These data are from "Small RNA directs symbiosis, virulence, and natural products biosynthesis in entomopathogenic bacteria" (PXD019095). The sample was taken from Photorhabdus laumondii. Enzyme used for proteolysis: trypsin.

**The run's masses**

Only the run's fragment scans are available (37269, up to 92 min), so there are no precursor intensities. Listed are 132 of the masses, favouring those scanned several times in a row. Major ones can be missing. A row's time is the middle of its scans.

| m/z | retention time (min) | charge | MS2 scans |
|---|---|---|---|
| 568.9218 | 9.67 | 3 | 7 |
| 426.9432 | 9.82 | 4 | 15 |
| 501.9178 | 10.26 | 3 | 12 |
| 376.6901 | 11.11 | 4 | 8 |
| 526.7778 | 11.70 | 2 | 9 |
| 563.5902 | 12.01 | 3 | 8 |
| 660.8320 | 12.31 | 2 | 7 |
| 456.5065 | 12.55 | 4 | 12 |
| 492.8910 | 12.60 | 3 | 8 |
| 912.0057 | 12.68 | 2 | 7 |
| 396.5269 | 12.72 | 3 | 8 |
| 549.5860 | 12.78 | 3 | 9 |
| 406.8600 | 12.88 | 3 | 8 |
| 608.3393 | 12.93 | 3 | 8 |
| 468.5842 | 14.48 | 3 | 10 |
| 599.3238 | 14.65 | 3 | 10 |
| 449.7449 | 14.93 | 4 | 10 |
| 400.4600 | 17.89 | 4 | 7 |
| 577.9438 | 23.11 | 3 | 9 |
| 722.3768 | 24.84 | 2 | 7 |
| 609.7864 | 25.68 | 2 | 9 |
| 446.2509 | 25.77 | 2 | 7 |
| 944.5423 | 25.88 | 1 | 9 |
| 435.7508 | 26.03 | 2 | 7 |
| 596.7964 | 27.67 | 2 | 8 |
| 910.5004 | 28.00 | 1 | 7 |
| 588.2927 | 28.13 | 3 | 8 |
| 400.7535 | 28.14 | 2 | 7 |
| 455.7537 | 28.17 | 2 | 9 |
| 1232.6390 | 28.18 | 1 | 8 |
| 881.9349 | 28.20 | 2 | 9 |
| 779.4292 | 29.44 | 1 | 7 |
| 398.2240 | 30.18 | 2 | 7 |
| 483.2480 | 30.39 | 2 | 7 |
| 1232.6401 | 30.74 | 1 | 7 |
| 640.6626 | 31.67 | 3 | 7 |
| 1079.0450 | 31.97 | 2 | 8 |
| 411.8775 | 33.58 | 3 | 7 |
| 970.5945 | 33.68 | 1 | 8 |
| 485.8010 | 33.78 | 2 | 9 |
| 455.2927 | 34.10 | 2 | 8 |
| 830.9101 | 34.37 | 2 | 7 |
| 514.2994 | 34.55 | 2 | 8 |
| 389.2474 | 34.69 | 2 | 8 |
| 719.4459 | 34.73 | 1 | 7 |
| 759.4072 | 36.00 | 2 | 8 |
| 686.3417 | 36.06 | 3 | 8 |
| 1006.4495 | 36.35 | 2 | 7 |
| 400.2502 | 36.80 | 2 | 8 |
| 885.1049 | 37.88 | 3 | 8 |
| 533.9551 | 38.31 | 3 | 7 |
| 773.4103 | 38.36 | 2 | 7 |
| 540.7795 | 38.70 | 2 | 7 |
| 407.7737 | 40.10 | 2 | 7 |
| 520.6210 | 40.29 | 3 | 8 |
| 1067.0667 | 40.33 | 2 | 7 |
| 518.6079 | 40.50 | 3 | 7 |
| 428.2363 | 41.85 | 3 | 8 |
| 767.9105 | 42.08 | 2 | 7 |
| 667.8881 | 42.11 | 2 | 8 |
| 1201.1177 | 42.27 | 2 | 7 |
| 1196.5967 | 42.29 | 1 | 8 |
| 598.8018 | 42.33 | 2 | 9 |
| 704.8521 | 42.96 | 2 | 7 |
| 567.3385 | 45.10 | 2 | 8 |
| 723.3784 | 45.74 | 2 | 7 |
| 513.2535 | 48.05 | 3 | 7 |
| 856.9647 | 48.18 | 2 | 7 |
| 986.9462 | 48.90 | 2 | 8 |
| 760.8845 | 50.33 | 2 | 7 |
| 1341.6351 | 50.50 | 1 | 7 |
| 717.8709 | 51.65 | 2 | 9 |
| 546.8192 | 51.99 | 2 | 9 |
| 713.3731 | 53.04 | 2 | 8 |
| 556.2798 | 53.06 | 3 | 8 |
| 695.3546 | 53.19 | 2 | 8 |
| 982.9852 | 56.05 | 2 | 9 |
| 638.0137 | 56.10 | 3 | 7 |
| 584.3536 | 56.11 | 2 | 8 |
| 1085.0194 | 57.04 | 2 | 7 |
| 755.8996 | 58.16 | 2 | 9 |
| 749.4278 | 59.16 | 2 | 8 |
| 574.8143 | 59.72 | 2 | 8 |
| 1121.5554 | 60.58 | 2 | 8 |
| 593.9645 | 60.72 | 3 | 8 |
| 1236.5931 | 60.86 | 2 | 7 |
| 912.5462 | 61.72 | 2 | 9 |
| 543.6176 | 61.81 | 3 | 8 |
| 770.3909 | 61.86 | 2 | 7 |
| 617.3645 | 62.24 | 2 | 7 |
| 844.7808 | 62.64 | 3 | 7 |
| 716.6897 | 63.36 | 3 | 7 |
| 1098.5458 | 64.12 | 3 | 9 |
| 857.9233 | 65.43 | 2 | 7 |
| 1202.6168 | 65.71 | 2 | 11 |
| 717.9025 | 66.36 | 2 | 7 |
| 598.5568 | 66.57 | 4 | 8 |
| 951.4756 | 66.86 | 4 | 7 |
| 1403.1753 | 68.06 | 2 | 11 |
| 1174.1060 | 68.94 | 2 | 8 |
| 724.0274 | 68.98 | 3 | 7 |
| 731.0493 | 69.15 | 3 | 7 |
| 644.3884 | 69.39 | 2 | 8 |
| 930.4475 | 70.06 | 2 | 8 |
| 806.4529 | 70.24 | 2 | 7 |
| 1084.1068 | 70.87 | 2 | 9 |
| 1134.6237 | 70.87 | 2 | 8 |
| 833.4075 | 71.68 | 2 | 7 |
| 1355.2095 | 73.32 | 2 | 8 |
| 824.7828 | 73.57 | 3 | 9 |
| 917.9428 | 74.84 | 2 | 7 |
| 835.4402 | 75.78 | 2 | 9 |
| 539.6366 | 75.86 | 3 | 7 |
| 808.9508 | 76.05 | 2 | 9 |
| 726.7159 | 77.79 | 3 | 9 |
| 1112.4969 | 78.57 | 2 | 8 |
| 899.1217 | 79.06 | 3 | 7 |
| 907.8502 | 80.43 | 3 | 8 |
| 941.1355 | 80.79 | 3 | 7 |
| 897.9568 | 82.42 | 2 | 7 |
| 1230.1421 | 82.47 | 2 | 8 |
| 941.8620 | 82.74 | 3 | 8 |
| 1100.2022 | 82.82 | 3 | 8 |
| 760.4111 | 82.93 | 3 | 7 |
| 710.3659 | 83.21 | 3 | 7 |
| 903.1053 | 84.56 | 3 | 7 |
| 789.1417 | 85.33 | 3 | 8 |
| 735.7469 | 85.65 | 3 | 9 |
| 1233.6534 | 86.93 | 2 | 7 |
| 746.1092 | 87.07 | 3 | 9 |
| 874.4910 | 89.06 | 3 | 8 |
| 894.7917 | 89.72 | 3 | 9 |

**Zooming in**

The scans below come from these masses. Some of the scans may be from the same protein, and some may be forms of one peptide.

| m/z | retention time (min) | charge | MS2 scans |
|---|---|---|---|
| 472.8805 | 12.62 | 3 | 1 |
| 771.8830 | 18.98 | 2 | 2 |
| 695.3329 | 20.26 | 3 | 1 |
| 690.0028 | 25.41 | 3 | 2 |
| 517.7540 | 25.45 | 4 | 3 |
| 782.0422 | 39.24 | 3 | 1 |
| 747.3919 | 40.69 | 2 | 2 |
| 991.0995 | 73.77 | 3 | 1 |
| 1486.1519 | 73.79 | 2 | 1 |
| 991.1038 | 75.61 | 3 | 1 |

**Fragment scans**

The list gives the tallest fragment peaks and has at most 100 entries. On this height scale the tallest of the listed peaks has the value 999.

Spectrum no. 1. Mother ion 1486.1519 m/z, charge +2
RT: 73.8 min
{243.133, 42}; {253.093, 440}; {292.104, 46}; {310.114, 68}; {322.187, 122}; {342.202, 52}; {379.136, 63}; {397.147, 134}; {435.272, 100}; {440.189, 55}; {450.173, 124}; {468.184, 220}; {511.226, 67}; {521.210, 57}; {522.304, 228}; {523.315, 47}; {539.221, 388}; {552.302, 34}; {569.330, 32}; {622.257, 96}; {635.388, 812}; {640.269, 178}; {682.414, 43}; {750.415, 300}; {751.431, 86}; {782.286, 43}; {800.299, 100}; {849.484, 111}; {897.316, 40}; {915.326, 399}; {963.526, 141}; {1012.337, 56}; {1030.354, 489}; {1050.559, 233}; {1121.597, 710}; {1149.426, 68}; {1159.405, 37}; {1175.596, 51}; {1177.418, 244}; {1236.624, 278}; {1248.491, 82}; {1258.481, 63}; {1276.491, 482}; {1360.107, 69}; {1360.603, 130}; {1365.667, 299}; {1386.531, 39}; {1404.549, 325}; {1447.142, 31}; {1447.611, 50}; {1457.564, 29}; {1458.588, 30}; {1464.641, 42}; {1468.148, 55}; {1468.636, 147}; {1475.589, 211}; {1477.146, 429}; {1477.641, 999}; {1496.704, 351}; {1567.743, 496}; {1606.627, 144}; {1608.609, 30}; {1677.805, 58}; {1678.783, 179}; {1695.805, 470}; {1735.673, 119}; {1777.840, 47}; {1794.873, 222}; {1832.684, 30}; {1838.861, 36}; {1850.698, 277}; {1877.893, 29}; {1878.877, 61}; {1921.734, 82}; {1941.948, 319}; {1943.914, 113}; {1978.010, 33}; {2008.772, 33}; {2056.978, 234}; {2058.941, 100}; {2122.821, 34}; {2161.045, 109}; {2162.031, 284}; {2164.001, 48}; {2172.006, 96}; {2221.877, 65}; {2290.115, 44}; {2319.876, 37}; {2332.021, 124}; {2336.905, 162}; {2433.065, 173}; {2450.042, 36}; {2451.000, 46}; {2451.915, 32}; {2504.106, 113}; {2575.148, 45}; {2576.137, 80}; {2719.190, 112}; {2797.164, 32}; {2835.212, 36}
Peak assignments:
- y2 +FR, 322.187
- y3 +L, 435.272
- y4 +S, 522.304
- y5 +L, 635.388
- y6 +D, 750.415
- y7 +V, 849.484
- y8 +N, 963.526
- y9 +S, 1050.559
- y10 +A, 1121.597
- y11 +D, 1236.624
- y12 +E, 1365.667
- y13 +M, 1496.704
- y14 +A, 1567.743
- y15 +Q, 1695.805
- y16 +V, 1794.873
- y17 +F, 1941.948
- y18 +D, 2056.978
- y19 +D, 2172.006
- y20 +C(+57.02), 2332.021
- y21 +T, 2433.065
- y22 +A, 2504.106
- y23 +A, 2575.148
- y25 +GS, 2719.190
- y25^2, 1360.107
- b2 +HD, 253.093
- b3 +G, 310.114
- b4 +S, 397.147
- b5 +A, 468.184
- b6 +A, 539.221
- b7 +T, 640.269
- b8 +C(+57.02), 800.299
- b9 +D, 915.326
- b10 +D, 1030.354
- b11 +F, 1177.418
- b12 +V, 1276.491
- b13 +Q, 1404.549
- b14 +A, 1475.589
- b15 +M, 1606.627
- b16 +E, 1735.673
- b17 +D, 1850.698
- b18 +A, 1921.734
- b19 +S, 2008.772
- b20 +N, 2122.821
- b21 +V, 2221.877
- b22 +D, 2336.905
- b26, 2797.164
- y15-H2O, 1677.805
- y15-NH3, 1678.783
- y16-NH3, 1777.840
- b3-H2O, 292.104
- b4-H2O, 379.136
- b5-H2O, 450.173
- b6-H2O, 521.210
- b7-H2O, 622.257
- b8-H2O, 782.286
- b9-H2O, 897.316
- b10-H2O, 1012.337
- b11-H2O, 1159.405
- b12-H2O, 1258.481
- b13-H2O, 1386.531
- b14-H2O, 1457.564
- b17-H2O, 1832.684
- b22-NH3, 2319.876
- a5, 440.189
- a6, 511.226
- a11, 1149.426
- a12, 1248.491
- prec-H2O^2, 1477.146
- prec-NH3^2, 1477.641
- y4 isotope, 523.315
- y25^2 isotope, 1360.603
- b14-H2O isotope, 1458.588
- y23 isotope, 2576.137
Match: HDGSAATC(+57.02)DDFVQAMEDASNVDLSLFR [0.99]
Protein: Aminopeptidase N (pepN, A0A6L9JHA6)

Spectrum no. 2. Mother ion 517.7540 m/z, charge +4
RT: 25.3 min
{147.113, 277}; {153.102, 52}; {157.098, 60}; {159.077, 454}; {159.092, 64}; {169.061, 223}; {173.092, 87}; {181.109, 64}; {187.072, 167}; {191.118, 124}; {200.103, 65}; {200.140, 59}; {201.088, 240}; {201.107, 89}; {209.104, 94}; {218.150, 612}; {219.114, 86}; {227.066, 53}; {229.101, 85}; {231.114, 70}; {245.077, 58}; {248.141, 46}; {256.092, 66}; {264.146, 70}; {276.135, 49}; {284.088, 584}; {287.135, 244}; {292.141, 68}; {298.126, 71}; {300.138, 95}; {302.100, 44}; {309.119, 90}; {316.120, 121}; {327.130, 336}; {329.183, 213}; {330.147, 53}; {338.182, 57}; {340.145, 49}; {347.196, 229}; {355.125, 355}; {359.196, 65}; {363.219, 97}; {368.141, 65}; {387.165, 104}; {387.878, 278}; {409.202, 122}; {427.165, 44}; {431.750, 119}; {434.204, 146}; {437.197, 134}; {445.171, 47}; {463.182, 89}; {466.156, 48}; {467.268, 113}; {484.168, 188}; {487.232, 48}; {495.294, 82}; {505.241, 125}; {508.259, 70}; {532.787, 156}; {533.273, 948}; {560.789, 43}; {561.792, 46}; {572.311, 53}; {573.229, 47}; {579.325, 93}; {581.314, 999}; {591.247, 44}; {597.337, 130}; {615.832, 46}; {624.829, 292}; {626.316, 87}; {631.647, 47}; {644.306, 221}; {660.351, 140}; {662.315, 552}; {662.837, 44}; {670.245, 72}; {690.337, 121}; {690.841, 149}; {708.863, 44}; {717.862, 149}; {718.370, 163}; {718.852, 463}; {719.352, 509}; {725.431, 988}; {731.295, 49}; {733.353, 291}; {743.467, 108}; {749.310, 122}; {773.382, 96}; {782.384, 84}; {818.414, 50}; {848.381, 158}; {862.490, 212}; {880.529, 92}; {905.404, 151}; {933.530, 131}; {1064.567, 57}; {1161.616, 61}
Peak assignments:
- y1 +K, 147.113
- y3 +PD, 359.196
- y6 +PIR, 725.431
- y6^2, 363.219
- y7 +H, 862.490
- y7^2, 431.750
- y8 +A, 933.530
- y8^2, 467.268
- y9 +M, 1064.567
- y9^2, 532.787
- y10 +P, 1161.616
- y10^2, 581.314
- y10^3, 387.878
- y11^2 +S, 624.829
- y12^2 +A, 660.351
- y13^2 +D, 717.862
- y14^2 +E, 782.384
- b2 +SA, 159.077
- b3 +Q, 287.135
- b4 +F, 434.204
- b5 +A, 505.241
- b7 +ED, 749.310
- y10-H2O^2, 572.311
- y13-H2O^2, 708.863
- y14-H2O^2, 773.382
- b5-H2O, 487.232
- b7-H2O, 731.295
- internal PMA, 300.138
- internal AED, 316.120
- internal MAH, 340.145
- internal ASPM, 387.165
- internal PMAH, 437.197
- internal FAED, 463.182
- internal PIRPD, 579.325
- y13^2 isotope, 718.370
Match: SAQFAEDASPMAHPIRPDK [0.99]
Protein: Aminopeptidase N (pepN, A0A6L9JHA6)

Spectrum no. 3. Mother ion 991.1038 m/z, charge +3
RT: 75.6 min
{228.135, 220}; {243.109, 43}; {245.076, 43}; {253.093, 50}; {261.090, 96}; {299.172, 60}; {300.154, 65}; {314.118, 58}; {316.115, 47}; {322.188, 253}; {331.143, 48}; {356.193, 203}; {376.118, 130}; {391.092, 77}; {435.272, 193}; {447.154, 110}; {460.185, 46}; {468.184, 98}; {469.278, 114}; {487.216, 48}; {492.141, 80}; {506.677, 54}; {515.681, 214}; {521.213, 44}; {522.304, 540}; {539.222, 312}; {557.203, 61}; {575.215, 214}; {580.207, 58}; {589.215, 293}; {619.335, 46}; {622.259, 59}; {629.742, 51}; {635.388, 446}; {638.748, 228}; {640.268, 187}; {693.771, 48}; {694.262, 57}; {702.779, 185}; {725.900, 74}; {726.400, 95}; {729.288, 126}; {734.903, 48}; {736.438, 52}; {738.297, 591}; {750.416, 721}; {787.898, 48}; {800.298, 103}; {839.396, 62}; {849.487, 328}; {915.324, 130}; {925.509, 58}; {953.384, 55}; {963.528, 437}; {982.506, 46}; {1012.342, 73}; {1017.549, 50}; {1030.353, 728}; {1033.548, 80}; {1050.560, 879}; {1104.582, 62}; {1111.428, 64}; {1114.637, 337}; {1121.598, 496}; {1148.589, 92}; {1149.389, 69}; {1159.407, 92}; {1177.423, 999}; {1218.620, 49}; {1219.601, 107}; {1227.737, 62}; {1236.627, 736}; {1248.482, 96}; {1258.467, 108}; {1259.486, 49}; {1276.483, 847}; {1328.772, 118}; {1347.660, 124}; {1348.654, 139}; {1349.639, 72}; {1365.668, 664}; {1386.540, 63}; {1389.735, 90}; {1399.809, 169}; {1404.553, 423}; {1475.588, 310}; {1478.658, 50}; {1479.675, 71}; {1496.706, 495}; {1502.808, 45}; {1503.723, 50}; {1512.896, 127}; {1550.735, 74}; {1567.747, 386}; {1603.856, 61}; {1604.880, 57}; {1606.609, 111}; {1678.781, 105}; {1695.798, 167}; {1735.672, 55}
Same neutral mass as scan 1, in a different charge state, but 2 min later. Recurring here: that scan's y8, y9, y10, y11, y12, y13, y14 and y15.
Peak assignments:
- y2 +FR, 322.188
- y3 +L, 435.272
- y4 +S, 522.304
- y5 +L, 635.388
- y6 +D, 750.416
- y7 +V, 849.487
- y8 +N, 963.528
- y9 +S, 1050.560
- y10 +A, 1121.598
- y11 +D, 1236.627
- y12 +E, 1365.668
- y13 +M, 1496.706
- y14 +A, 1567.747
- y15 +Q, 1695.798
- b2 +HD, 253.093
- b5 +GSA, 468.184
- b6 +A, 539.222
- b7 +T, 640.268
- b8 +C(+57.02), 800.298
- b9 +D, 915.324
- b10 +D, 1030.353
- b10^2, 515.681
- b11 +F, 1177.423
- b11^2, 589.215
- b12 +V, 1276.483
- b12^2, 638.748
- b13 +Q, 1404.553
- b13^2, 702.779
- b14 +A, 1475.588
- b14^2, 738.297
- b16 +ME, 1735.672
- y11-H2O, 1218.620
- y11-NH3, 1219.601
- y12-H2O, 1347.660
- y13-NH3, 1479.675
- y15-NH3, 1678.781
- y15-H2O^2, 839.396
- b6-H2O, 521.213
- b7-H2O, 622.259
- b10-H2O, 1012.342
- b10-H2O^2, 506.677
- b11-H2O, 1159.407
- b11-H2O^2, 580.207
- b12-H2O^2, 629.742
- b13-H2O, 1386.540
- b13-H2O^2, 693.771
- b13-NH3^2, 694.262
- b14-H2O^2, 729.288
- a12, 1248.482
- internal VQ, 228.135
- internal ED, 245.076
- internal ME, 261.090
- internal VQA, 299.172
- internal EDA, 316.115
- internal QAM, 331.143
- internal MED, 376.118
- internal C(+57.02)DD, 391.092
- internal AMED, 447.154
- internal QAME, 460.185
- internal TC(+57.02)DD, 492.141
- y12-H2O isotope, 1348.654
- y12-H2O 2nd isotope, 1349.639
Match: HDGSAATC(+57.02)DDFVQAMEDASNVDLSLFR [0.99]
Protein: Aminopeptidase N (pepN, A0A6L9JHA6)

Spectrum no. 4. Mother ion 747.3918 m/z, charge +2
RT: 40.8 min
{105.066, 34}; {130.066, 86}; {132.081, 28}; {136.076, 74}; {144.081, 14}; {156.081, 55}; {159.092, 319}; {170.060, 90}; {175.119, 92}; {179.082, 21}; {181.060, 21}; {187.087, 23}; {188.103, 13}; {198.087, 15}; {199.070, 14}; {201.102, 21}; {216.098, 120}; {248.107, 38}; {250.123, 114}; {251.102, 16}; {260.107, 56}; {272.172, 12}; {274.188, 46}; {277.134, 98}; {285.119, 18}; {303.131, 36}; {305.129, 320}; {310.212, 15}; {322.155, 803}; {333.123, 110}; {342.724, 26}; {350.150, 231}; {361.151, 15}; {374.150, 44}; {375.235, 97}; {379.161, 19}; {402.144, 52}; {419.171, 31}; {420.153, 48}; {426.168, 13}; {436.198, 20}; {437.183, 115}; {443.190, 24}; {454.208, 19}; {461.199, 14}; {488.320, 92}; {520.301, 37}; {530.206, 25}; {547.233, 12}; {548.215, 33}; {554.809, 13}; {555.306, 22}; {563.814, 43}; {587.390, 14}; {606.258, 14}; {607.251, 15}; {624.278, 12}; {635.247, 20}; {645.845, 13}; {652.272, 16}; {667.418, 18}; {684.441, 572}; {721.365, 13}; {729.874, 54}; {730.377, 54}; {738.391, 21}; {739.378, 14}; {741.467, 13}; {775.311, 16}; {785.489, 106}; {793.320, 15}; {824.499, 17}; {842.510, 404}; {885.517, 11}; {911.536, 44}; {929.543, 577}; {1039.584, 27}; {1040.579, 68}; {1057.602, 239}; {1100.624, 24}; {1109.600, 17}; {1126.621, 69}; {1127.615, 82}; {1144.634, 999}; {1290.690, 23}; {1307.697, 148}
Peak assignments:
- y1 +R, 175.119
- y2 +V, 274.188
- y3 +T, 375.235
- y4 +L, 488.320
- y5 +V, 587.390
- y6 +P, 684.441
- y6^2, 342.724
- y7 +T, 785.489
- y8 +G, 842.510
- y9 +S, 929.543
- y10 +Q, 1057.602
- y11 +S, 1144.634
- y12 +Y, 1307.697
- b2 +WY, 350.150
- b3 +S, 437.183
- b5 +QS, 652.272
- y6-NH3, 667.418
- y8-H2O, 824.499
- y9-H2O, 911.536
- y10-H2O, 1039.584
- y10-NH3, 1040.579
- y10-H2O^2, 520.301
- y11-H2O, 1126.621
- y11-NH3, 1127.615
- y11-H2O^2, 563.814
- b3-H2O, 419.171
- b4-H2O, 547.233
- b4-NH3, 548.215
- b5-NH3, 635.247
- b7-NH3, 793.320
- a2, 322.155
- a5, 624.278
- prec-H2O^2, 738.391
- internal SQ-CO, 188.103
- internal SQ-H2O, 198.087
- internal SQ, 216.098
- internal YS, 251.102
- internal SQS-H2O, 285.119
- internal SQS, 303.131
- internal PVL, 310.212
- internal YSQ-H2O, 361.151
- internal YSQ, 379.161
- imm Y, 136.076
- imm W, 159.092
Match: WYSQSGTPVLTVR [0.99]
Protein: Aminopeptidase N (pepN, A0A6L9JHA6)

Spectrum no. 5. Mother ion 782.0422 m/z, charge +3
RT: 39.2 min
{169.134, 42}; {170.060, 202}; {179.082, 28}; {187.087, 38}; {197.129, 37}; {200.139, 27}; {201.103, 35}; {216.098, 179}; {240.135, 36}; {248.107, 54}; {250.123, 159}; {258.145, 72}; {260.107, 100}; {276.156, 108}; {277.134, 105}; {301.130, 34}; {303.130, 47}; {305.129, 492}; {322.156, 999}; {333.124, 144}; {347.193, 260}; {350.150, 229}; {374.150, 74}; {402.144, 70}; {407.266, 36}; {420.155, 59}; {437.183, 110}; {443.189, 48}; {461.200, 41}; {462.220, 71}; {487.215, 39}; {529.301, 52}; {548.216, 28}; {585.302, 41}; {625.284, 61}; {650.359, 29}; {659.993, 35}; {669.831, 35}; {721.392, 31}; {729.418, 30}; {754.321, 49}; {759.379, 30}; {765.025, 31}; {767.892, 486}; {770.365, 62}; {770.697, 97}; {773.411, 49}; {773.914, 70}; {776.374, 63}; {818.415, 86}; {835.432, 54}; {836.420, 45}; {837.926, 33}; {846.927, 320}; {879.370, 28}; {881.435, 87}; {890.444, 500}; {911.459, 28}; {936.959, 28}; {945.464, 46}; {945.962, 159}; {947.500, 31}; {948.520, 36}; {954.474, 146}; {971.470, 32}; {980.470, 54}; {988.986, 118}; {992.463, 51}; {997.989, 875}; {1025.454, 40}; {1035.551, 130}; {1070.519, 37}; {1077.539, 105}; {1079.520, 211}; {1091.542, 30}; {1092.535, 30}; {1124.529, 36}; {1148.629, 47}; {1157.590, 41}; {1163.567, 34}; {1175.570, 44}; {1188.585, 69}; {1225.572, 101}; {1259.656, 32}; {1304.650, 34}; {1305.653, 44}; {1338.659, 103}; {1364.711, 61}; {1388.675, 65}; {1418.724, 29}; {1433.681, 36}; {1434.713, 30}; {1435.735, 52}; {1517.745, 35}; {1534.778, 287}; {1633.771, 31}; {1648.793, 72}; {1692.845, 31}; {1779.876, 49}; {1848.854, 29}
Against scan 4, this peptide measures about 850.34 Da heavier. Recurring here: scan 4's b2 and b3. Shifted by that mass: that scan's y1 to 1025.454 (y8 here), y2 to 1124.529 (y9 here), y3 to 1225.572 (y10 here), y4 to 1338.659 (y11 here), y6 to 1534.778 (y13 here).
Peak assignments:
- y2 +EK, 276.156
- y3 +A, 347.193
- y4 +D, 462.220
- y5 +Y, 625.284
- y6 +E, 754.321
- y8 +RD, 1025.454
- y9 +V, 1124.529
- y10 +T, 1225.572
- y11 +L, 1338.659
- y11^2, 669.831
- y13 +PV, 1534.778
- y13^2, 767.892
- y14^2 +T, 818.415
- y15 +G, 1692.845
- y15^2, 846.927
- y16 +S, 1779.876
- y16^2, 890.444
- y17^2 +Q, 954.474
- y18^2 +S, 997.989
- y19^2 +Y, 1079.520
- b2 +WY, 350.150
- b3 +S, 437.183
- y2-H2O, 258.145
- y13-NH3, 1517.745
- y13-NH3^2, 759.379
- y15-H2O^2, 837.926
- y16-H2O^2, 881.435
- y17-H2O^2, 945.464
- y17-NH3^2, 945.962
- y18-H2O^2, 988.986
- y19-H2O^2, 1070.519
- b4-NH3, 548.216
- a2, 322.156
- prec-NH3^3, 776.374
- internal PV-CO, 169.134
- internal PV, 197.129
- internal SQ, 216.098
- internal SQS, 303.130
Match: WYSQSGTPVLTVRDEYDAEK [0.99]
Protein: Aminopeptidase N (pepN, A0A6L9JHA6)

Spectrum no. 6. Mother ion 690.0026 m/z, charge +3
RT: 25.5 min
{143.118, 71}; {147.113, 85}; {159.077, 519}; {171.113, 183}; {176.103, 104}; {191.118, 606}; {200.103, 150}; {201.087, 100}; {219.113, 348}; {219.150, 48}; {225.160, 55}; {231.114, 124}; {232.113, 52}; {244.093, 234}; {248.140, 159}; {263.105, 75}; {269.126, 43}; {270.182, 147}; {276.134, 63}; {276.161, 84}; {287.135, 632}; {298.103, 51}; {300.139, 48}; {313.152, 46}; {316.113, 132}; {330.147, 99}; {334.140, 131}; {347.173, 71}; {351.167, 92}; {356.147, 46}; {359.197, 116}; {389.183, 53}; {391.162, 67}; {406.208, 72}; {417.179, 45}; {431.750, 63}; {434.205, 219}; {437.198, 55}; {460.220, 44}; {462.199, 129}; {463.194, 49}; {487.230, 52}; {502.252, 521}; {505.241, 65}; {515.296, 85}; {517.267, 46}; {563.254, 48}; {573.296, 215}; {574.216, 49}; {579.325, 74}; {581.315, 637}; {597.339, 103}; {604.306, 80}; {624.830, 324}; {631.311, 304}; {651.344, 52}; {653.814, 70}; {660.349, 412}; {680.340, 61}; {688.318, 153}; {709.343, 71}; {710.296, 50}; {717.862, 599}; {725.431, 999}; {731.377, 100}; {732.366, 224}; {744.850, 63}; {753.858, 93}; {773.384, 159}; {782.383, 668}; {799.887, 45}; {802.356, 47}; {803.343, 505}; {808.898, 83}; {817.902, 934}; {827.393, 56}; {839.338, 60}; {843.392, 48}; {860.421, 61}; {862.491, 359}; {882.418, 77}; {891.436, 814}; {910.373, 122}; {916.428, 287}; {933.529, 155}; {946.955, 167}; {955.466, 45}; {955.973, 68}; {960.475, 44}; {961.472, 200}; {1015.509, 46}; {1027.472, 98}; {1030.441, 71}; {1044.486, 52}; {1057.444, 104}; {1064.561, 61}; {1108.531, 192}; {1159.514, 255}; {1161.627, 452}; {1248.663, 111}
Same neutral mass as scan 2, at another charge and at about the same time. Recurring here: that scan's y8, y9, y10, y10^2, y11^2, y12^2, y13^2 and y14^2.
Peak assignments:
- y1 +K, 147.113
- y3 +PD, 359.197
- y4 +R, 515.296
- y6 +PI, 725.431
- y7 +H, 862.491
- y7^2, 431.750
- y8 +A, 933.529
- y9 +M, 1064.561
- y10 +P, 1161.627
- y10^2, 581.315
- y11 +S, 1248.663
- y11^2, 624.830
- y12^2 +A, 660.349
- y13^2 +D, 717.862
- y14^2 +E, 782.383
- y15^2 +A, 817.902
- y16^2 +F, 891.436
- y17^2 +Q, 955.466
- b2 +SA, 159.077
- b3 +Q, 287.135
- b4 +F, 434.205
- b5 +A, 505.241
- y12-H2O^2, 651.344
- y13-NH3^2, 709.343
- y14-H2O^2, 773.384
- y15-H2O^2, 808.898
- y17-NH3^2, 946.955
- b3-H2O, 269.126
- b4-NH3, 417.179
- b5-H2O, 487.230
- a4, 406.208
- internal FA-CO, 191.118
- internal AQ, 200.103
- internal AE, 201.087
- internal FA, 219.113
- internal QF-CO, 248.140
- internal QF, 276.134
- internal AED-H2O, 298.103
- internal PMA, 300.139
- internal AED, 316.113
- internal AQF, 347.173
- internal PMAH, 437.198
- internal PIRPD, 579.325
- y17^2 isotope, 955.973
Match: SAQFAEDASPMAHPIRPDK [0.99]
Protein: Aminopeptidase N (pepN, A0A6L9JHA6)

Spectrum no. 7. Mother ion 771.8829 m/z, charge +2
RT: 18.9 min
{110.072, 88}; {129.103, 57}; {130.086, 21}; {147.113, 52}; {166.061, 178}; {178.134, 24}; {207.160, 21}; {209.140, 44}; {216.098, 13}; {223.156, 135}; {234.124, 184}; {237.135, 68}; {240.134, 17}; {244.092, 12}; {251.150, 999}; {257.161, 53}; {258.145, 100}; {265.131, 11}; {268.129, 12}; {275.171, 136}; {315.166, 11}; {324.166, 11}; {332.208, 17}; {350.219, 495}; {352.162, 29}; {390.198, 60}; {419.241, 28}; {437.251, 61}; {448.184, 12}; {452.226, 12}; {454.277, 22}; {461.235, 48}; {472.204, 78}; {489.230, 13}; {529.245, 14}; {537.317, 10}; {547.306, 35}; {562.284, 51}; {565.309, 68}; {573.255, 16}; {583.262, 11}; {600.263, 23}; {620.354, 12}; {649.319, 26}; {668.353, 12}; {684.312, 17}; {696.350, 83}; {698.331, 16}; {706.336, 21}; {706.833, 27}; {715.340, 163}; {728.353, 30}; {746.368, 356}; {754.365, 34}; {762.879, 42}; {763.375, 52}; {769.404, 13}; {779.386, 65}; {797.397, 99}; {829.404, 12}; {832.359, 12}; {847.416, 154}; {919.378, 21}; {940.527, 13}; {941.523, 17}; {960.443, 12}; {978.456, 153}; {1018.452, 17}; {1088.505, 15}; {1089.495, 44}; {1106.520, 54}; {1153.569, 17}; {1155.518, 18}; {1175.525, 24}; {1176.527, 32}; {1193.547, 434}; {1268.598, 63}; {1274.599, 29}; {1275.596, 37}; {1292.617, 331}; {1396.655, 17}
Peak assignments:
- y1 +K, 147.113
- y2 +Q, 275.171
- y3 +D, 390.198
- y4 +A, 461.235
- y5 +T, 562.284
- y6 +S, 649.319
- y7 +P, 746.368
- y8 +T, 847.416
- y9 +M, 978.456
- y10 +Q, 1106.520
- y11 +S, 1193.547
- y12 +V, 1292.617
- y13^2 +H, 715.340
- b2 +LH, 251.150
- b3 +V, 350.219
- b4 +S, 437.251
- b5 +Q, 565.309
- b6 +M, 696.350
- b7 +T, 797.397
- b11, 1153.569
- b12 +D, 1268.598
- b13 +Q, 1396.655
- y1-H2O, 129.103
- y1-NH3, 130.086
- y2-H2O, 257.161
- y2-NH3, 258.145
- y7-H2O, 728.353
- y8-H2O, 829.404
- y9-H2O, 960.443
- y10-H2O, 1088.505
- y10-NH3, 1089.495
- y11-NH3, 1176.527
- y12-H2O, 1274.599
- y12-NH3, 1275.596
- y13-H2O^2, 706.336
- y13-NH3^2, 706.833
- b3-H2O, 332.208
- b4-H2O, 419.241
- b7-H2O, 779.386
- a2, 223.156
- a5, 537.317
- a6, 668.353
- a7, 769.404
- prec-H2O^2, 762.879
- prec-NH3^2, 763.375
- internal HV-CO, 209.140
- internal SQ, 216.098
- internal HV, 237.135
- internal DQ, 244.092
- internal VSQ, 315.166
- internal HVS, 324.166
- internal SQMT, 448.184
- internal HVSQ, 452.226
- internal PSTAD, 472.204
- internal PSTADQ, 600.263
- imm H, 110.072
Match: LHVSQMTPSTADQK [0.99]
Protein: Aminopeptidase N (pepN, A0A6L9JHA6)

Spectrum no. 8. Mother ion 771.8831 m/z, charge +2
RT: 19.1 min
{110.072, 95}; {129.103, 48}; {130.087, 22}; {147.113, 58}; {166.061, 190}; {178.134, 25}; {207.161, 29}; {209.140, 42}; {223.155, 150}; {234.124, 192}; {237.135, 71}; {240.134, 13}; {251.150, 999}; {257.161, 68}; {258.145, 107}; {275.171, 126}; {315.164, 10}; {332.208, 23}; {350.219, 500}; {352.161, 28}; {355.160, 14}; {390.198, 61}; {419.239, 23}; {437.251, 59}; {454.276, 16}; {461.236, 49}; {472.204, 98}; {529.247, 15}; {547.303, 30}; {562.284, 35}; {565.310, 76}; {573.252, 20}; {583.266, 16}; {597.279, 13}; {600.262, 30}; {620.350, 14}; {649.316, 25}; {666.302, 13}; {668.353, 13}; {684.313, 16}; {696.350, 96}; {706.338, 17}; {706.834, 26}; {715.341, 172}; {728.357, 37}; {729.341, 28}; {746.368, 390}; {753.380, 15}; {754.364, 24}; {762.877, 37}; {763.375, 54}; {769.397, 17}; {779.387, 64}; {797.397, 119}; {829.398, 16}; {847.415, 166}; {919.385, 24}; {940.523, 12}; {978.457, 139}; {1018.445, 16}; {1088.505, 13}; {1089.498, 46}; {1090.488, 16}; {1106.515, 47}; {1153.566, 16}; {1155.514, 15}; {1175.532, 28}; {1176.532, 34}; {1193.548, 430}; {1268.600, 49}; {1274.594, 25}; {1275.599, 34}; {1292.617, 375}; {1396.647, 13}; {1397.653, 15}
The same precursor as scan 7 and at about the same time. Recurring here: scan 7's y6, y7, y8, y9, y10, y11, y12 and y13^2.
Peak assignments:
- y1 +K, 147.113
- y2 +Q, 275.171
- y3 +D, 390.198
- y4 +A, 461.236
- y5 +T, 562.284
- y6 +S, 649.316
- y7 +P, 746.368
- y8 +T, 847.415
- y9 +M, 978.457
- y10 +Q, 1106.515
- y11 +S, 1193.548
- y11^2, 597.279
- y12 +V, 1292.617
- y13^2 +H, 715.341
- b2 +LH, 251.150
- b3 +V, 350.219
- b4 +S, 437.251
- b5 +Q, 565.310
- b6 +M, 696.350
- b7 +T, 797.397
- b11, 1153.566
- b12 +D, 1268.600
- b13 +Q, 1396.647
- y1-H2O, 129.103
- y1-NH3, 130.087
- y2-H2O, 257.161
- y2-NH3, 258.145
- y7-H2O, 728.357
- y7-NH3, 729.341
- y8-H2O, 829.398
- y10-H2O, 1088.505
- y10-NH3, 1089.498
- y11-H2O, 1175.532
- y12-H2O, 1274.594
- y12-NH3, 1275.599
- y13-H2O^2, 706.338
- y13-NH3^2, 706.834
- b3-H2O, 332.208
- b4-H2O, 419.239
- b5-H2O, 547.303
- b7-H2O, 779.387
- a2, 223.155
- a6, 668.353
- a7, 769.397
- prec-H2O^2, 762.877
- prec-NH3^2, 763.375
- internal HV-CO, 209.140
- internal HV, 237.135
- internal VSQ, 315.164
- internal PSTAD, 472.204
- internal PSTADQ, 600.262
- imm H, 110.072
- y10-NH3 isotope, 1090.488
- y11-H2O isotope, 1176.532
- b13 isotope, 1397.653
Match: LHVSQMTPSTADQK [0.99]
Protein: Aminopeptidase N (pepN, A0A6L9JHA6)

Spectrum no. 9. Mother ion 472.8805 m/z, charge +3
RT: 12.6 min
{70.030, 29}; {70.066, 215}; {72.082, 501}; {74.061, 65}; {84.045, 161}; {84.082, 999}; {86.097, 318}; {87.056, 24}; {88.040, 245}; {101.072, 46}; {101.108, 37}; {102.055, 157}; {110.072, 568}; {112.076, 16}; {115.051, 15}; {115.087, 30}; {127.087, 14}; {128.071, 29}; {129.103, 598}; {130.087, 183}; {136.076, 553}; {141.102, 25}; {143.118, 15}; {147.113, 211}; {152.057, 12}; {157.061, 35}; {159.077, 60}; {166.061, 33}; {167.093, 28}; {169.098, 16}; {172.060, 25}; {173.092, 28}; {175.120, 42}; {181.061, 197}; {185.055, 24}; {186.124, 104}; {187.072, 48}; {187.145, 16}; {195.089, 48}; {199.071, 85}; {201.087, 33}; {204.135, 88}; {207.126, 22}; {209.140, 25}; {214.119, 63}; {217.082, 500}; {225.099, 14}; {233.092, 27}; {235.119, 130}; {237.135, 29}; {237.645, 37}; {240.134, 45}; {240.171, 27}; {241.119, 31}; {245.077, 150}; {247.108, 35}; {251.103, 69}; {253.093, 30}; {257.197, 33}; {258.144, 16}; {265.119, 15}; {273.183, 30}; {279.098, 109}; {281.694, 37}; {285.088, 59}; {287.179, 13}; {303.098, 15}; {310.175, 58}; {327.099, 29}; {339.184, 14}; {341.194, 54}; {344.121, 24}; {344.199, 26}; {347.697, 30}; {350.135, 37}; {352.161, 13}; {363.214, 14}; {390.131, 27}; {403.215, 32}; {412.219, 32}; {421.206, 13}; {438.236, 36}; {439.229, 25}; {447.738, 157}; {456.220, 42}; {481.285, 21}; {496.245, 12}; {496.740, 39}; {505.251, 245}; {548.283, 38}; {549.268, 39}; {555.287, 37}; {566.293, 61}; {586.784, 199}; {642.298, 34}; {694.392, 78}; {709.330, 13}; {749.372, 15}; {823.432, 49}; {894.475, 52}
Peak assignments:
- y1 +K, 147.113
- y1^2, 74.061
- y2 +Y, 310.175
- y3 +Q, 438.236
- y4 +Q, 566.293
- y5 +K, 694.392
- y5^2, 347.697
- y6 +E, 823.432
- y6^2, 412.219
- y7 +A, 894.475
- y7^2, 447.738
- y8^2 +D, 505.251
- y9^2 +Y, 586.784
- b2 +DE, 245.077
- y1-H2O, 129.103
- y1-NH3, 130.087
- y3-NH3, 421.206
- y4-H2O, 548.283
- y4-NH3, 549.268
- y5-NH3^2, 339.184
- y6-H2O^2, 403.215
- y7-NH3^2, 439.229
- y8-H2O^2, 496.245
- y8-NH3^2, 496.740
- y10-H2O^2, 642.298
- b3-H2O, 390.131
- a1, 88.040
- a2, 217.082
- internal YDA, 350.135
- imm E-H2O, 84.045
- imm K-NH3, 84.082
- imm Q, 101.072
- imm K, 101.108
- imm E, 102.055
- imm Y, 136.076
Match: DEYDAEKQQYK [0.99]
Protein: Aminopeptidase N (pepN, A0A6L9JHA6)

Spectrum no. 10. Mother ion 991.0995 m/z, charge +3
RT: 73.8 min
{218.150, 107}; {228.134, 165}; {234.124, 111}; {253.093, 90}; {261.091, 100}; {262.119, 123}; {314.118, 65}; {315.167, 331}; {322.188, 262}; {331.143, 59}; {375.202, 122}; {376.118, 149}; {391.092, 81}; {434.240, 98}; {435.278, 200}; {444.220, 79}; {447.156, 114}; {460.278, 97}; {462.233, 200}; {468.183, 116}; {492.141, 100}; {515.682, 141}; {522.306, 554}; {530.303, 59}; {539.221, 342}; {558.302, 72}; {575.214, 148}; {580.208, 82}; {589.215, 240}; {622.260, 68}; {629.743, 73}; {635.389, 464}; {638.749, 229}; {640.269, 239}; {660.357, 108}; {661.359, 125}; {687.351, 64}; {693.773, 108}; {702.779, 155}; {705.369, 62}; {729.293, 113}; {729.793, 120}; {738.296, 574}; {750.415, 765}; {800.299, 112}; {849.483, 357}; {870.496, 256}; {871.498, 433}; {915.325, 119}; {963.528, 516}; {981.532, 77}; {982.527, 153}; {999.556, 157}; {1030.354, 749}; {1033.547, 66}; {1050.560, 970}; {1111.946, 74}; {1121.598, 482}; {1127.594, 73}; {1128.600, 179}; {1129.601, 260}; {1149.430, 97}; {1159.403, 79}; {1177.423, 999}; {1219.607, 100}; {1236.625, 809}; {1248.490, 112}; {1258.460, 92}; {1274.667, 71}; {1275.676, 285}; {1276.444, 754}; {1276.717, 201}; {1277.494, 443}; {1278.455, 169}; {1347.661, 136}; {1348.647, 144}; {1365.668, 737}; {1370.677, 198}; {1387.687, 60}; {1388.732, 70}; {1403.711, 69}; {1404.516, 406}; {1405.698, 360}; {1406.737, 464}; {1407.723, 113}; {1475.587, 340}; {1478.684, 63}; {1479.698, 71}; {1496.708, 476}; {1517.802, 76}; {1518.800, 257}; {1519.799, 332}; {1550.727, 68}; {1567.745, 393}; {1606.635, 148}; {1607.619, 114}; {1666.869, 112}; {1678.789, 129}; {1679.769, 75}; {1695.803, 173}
The same neutral mass as scan 1, in a different charge state and at about the same time. The peaks in common include that scan's y8, y9, y10, y11, y12, y13, y14 and y15.
Peak assignments:
- y2 +FR, 322.188
- y4 +SL, 522.306
- y5 +L, 635.389
- y6 +D, 750.415
- y7 +V, 849.483
- y8 +N, 963.528
- y9 +S, 1050.560
- y10 +A, 1121.598
- y11 +D, 1236.625
- y12 +E, 1365.668
- y13 +M, 1496.708
- y14 +A, 1567.745
- y15 +Q, 1695.803
- b2 +HD, 253.093
- b5 +GSA, 468.183
- b6 +A, 539.221
- b7 +T, 640.269
- b8 +C(+57.02), 800.299
- b9 +D, 915.325
- b10 +D, 1030.354
- b10^2, 515.682
- b11 +F, 1177.423
- b11^2, 589.215
- b12^2 +V, 638.749
- b13^2 +Q, 702.779
- b14 +A, 1475.587
- b14^2, 738.296
- b15 +M, 1606.635
- y11-NH3, 1219.607
- y12-H2O, 1347.661
- y12-NH3, 1348.647
- y13-H2O, 1478.684
- y14-NH3, 1550.727
- y15-NH3, 1678.789
- b7-H2O, 622.260
- b11-H2O, 1159.403
- b11-H2O^2, 580.208
- b12-H2O^2, 629.743
- b13-H2O^2, 693.773
- b14-H2O^2, 729.293
- a11, 1149.430
- internal VQ, 228.134
- internal ME, 261.091
- internal QAM, 331.143
- internal FVQ, 375.202
- internal MED, 376.118
- internal C(+57.02)DD, 391.092
- internal AMED, 447.156
- internal TC(+57.02)DD, 492.141
- b14-H2O^2 isotope, 729.793
- y13-H2O isotope, 1479.698
- b15 isotope, 1607.619
- y15-NH3 isotope, 1679.769
Match: HDGSAATC(+57.02)DDFVQAMEDASNVDLSLFR [0.99]
Protein: Aminopeptidase N (pepN, A0A6L9JHA6)
Likely also present: SLNFLEFEQPIAELEAK, 2+, precursor 989.51. Ions: y2 218.150, b3 315.167, y4 460.278, b4 462.233, y6 660.357, y8 870.496, y10 1127.594, y11 1274.667, y12 1403.711

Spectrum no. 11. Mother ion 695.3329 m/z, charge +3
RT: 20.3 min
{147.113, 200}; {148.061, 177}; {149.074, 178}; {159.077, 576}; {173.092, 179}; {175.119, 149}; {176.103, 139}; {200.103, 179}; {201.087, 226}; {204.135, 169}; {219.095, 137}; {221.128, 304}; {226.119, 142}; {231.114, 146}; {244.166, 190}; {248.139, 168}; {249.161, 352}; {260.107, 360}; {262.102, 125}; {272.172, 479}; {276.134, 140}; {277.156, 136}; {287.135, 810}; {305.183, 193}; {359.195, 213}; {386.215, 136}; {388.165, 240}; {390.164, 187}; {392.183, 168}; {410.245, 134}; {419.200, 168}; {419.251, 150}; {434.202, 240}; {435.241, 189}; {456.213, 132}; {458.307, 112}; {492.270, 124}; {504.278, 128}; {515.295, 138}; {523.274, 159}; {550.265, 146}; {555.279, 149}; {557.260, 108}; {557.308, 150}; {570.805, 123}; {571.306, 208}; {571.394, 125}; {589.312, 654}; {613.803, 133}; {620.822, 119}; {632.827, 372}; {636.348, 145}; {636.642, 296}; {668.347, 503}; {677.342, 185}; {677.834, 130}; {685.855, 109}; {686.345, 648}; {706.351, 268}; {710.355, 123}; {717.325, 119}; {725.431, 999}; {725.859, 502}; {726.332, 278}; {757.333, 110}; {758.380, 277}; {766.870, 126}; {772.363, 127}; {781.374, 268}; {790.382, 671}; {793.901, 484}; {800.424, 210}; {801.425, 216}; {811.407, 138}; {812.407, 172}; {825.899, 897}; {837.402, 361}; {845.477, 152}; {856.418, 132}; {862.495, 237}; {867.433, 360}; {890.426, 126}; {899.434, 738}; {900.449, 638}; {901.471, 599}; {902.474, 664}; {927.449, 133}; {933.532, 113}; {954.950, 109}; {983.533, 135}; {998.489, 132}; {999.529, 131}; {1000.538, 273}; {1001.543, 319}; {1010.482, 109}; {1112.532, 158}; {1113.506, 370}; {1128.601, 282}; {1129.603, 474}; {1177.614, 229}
Against scan 2, the neutral mass is about 15.99 Da heavier. Shared peaks include scan 2's b2, b3, b4, y1, y3, y6, y7 and y8. Moved by the same mass, divided by the ion's charge: that scan's y10 to 1177.614, y10^2 to 589.312, y11^2 to 632.827, y12^2 to 668.347, y13^2 to 725.859.
Peak assignments:
- y1 +K, 147.113
- y3 +PD, 359.195
- y4 +R, 515.295
- y6 +PI, 725.431
- y7 +H, 862.495
- y8 +A, 933.532
- y10 +PM(+15.99), 1177.614
- y10^2, 589.312
- y11^2 +S, 632.827
- y12^2 +A, 668.347
- y13^2 +D, 725.859
- y14^2 +E, 790.382
- y15^2 +A, 825.899
- y16^2 +F, 899.434
- b2 +SA, 159.077
- b3 +Q, 287.135
- b4 +F, 434.202
- y10-CH4SO^2, 557.308
- y12-CH4SO^2, 636.348
- y14-CH4SO^2, 758.380
- y14-H2O^2, 781.374
- y15-CH4SO^2, 793.901
- y16-CH4SO^2, 867.433
- y16-H2O^2, 890.426
- y17-NH3^2, 954.950
Match: SAQFAEDASPM(+15.99)AHPIRPDK [0.99]
Protein: Aminopeptidase N (pepN, A0A6L9JHA6)
Likely also present: MQQVTIYHNPR, 2+, precursor 693.85. Ions: y1 175.119, b2 260.107, y2 272.172, y3 386.215, b3 388.165, y4 523.274, y5 686.345, y8 999.529

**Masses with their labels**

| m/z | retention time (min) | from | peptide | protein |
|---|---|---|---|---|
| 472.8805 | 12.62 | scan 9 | DEYDAEKQQYK | pepN |
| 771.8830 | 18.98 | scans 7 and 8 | LHVSQMTPSTADQK | pepN |
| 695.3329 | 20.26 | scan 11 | SAQFAEDASPM(+15.99)AHPIRPDK | pepN |
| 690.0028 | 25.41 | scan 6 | SAQFAEDASPMAHPIRPDK | pepN |
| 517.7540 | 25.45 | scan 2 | SAQFAEDASPMAHPIRPDK | pepN |
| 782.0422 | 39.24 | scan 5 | WYSQSGTPVLTVRDEYDAEK | pepN |
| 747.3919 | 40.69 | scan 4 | WYSQSGTPVLTVR | pepN |
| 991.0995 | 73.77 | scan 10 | HDGSAATC(+57.02)DDFVQAMEDASNVDLSLFR | pepN |
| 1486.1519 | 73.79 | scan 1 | HDGSAATC(+57.02)DDFVQAMEDASNVDLSLFR | pepN |
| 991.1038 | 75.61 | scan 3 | HDGSAATC(+57.02)DDFVQAMEDASNVDLSLFR | pepN |

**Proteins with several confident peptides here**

- Scans 1, 2, 3, 4, 5, 6, 7, 8, 9, 10 and 11: 6 peptides of Aminopeptidase N (pepN, A0A6L9JHA6). These scans cover residues 350-368, 411-437 and 439-476 of its 870 residues.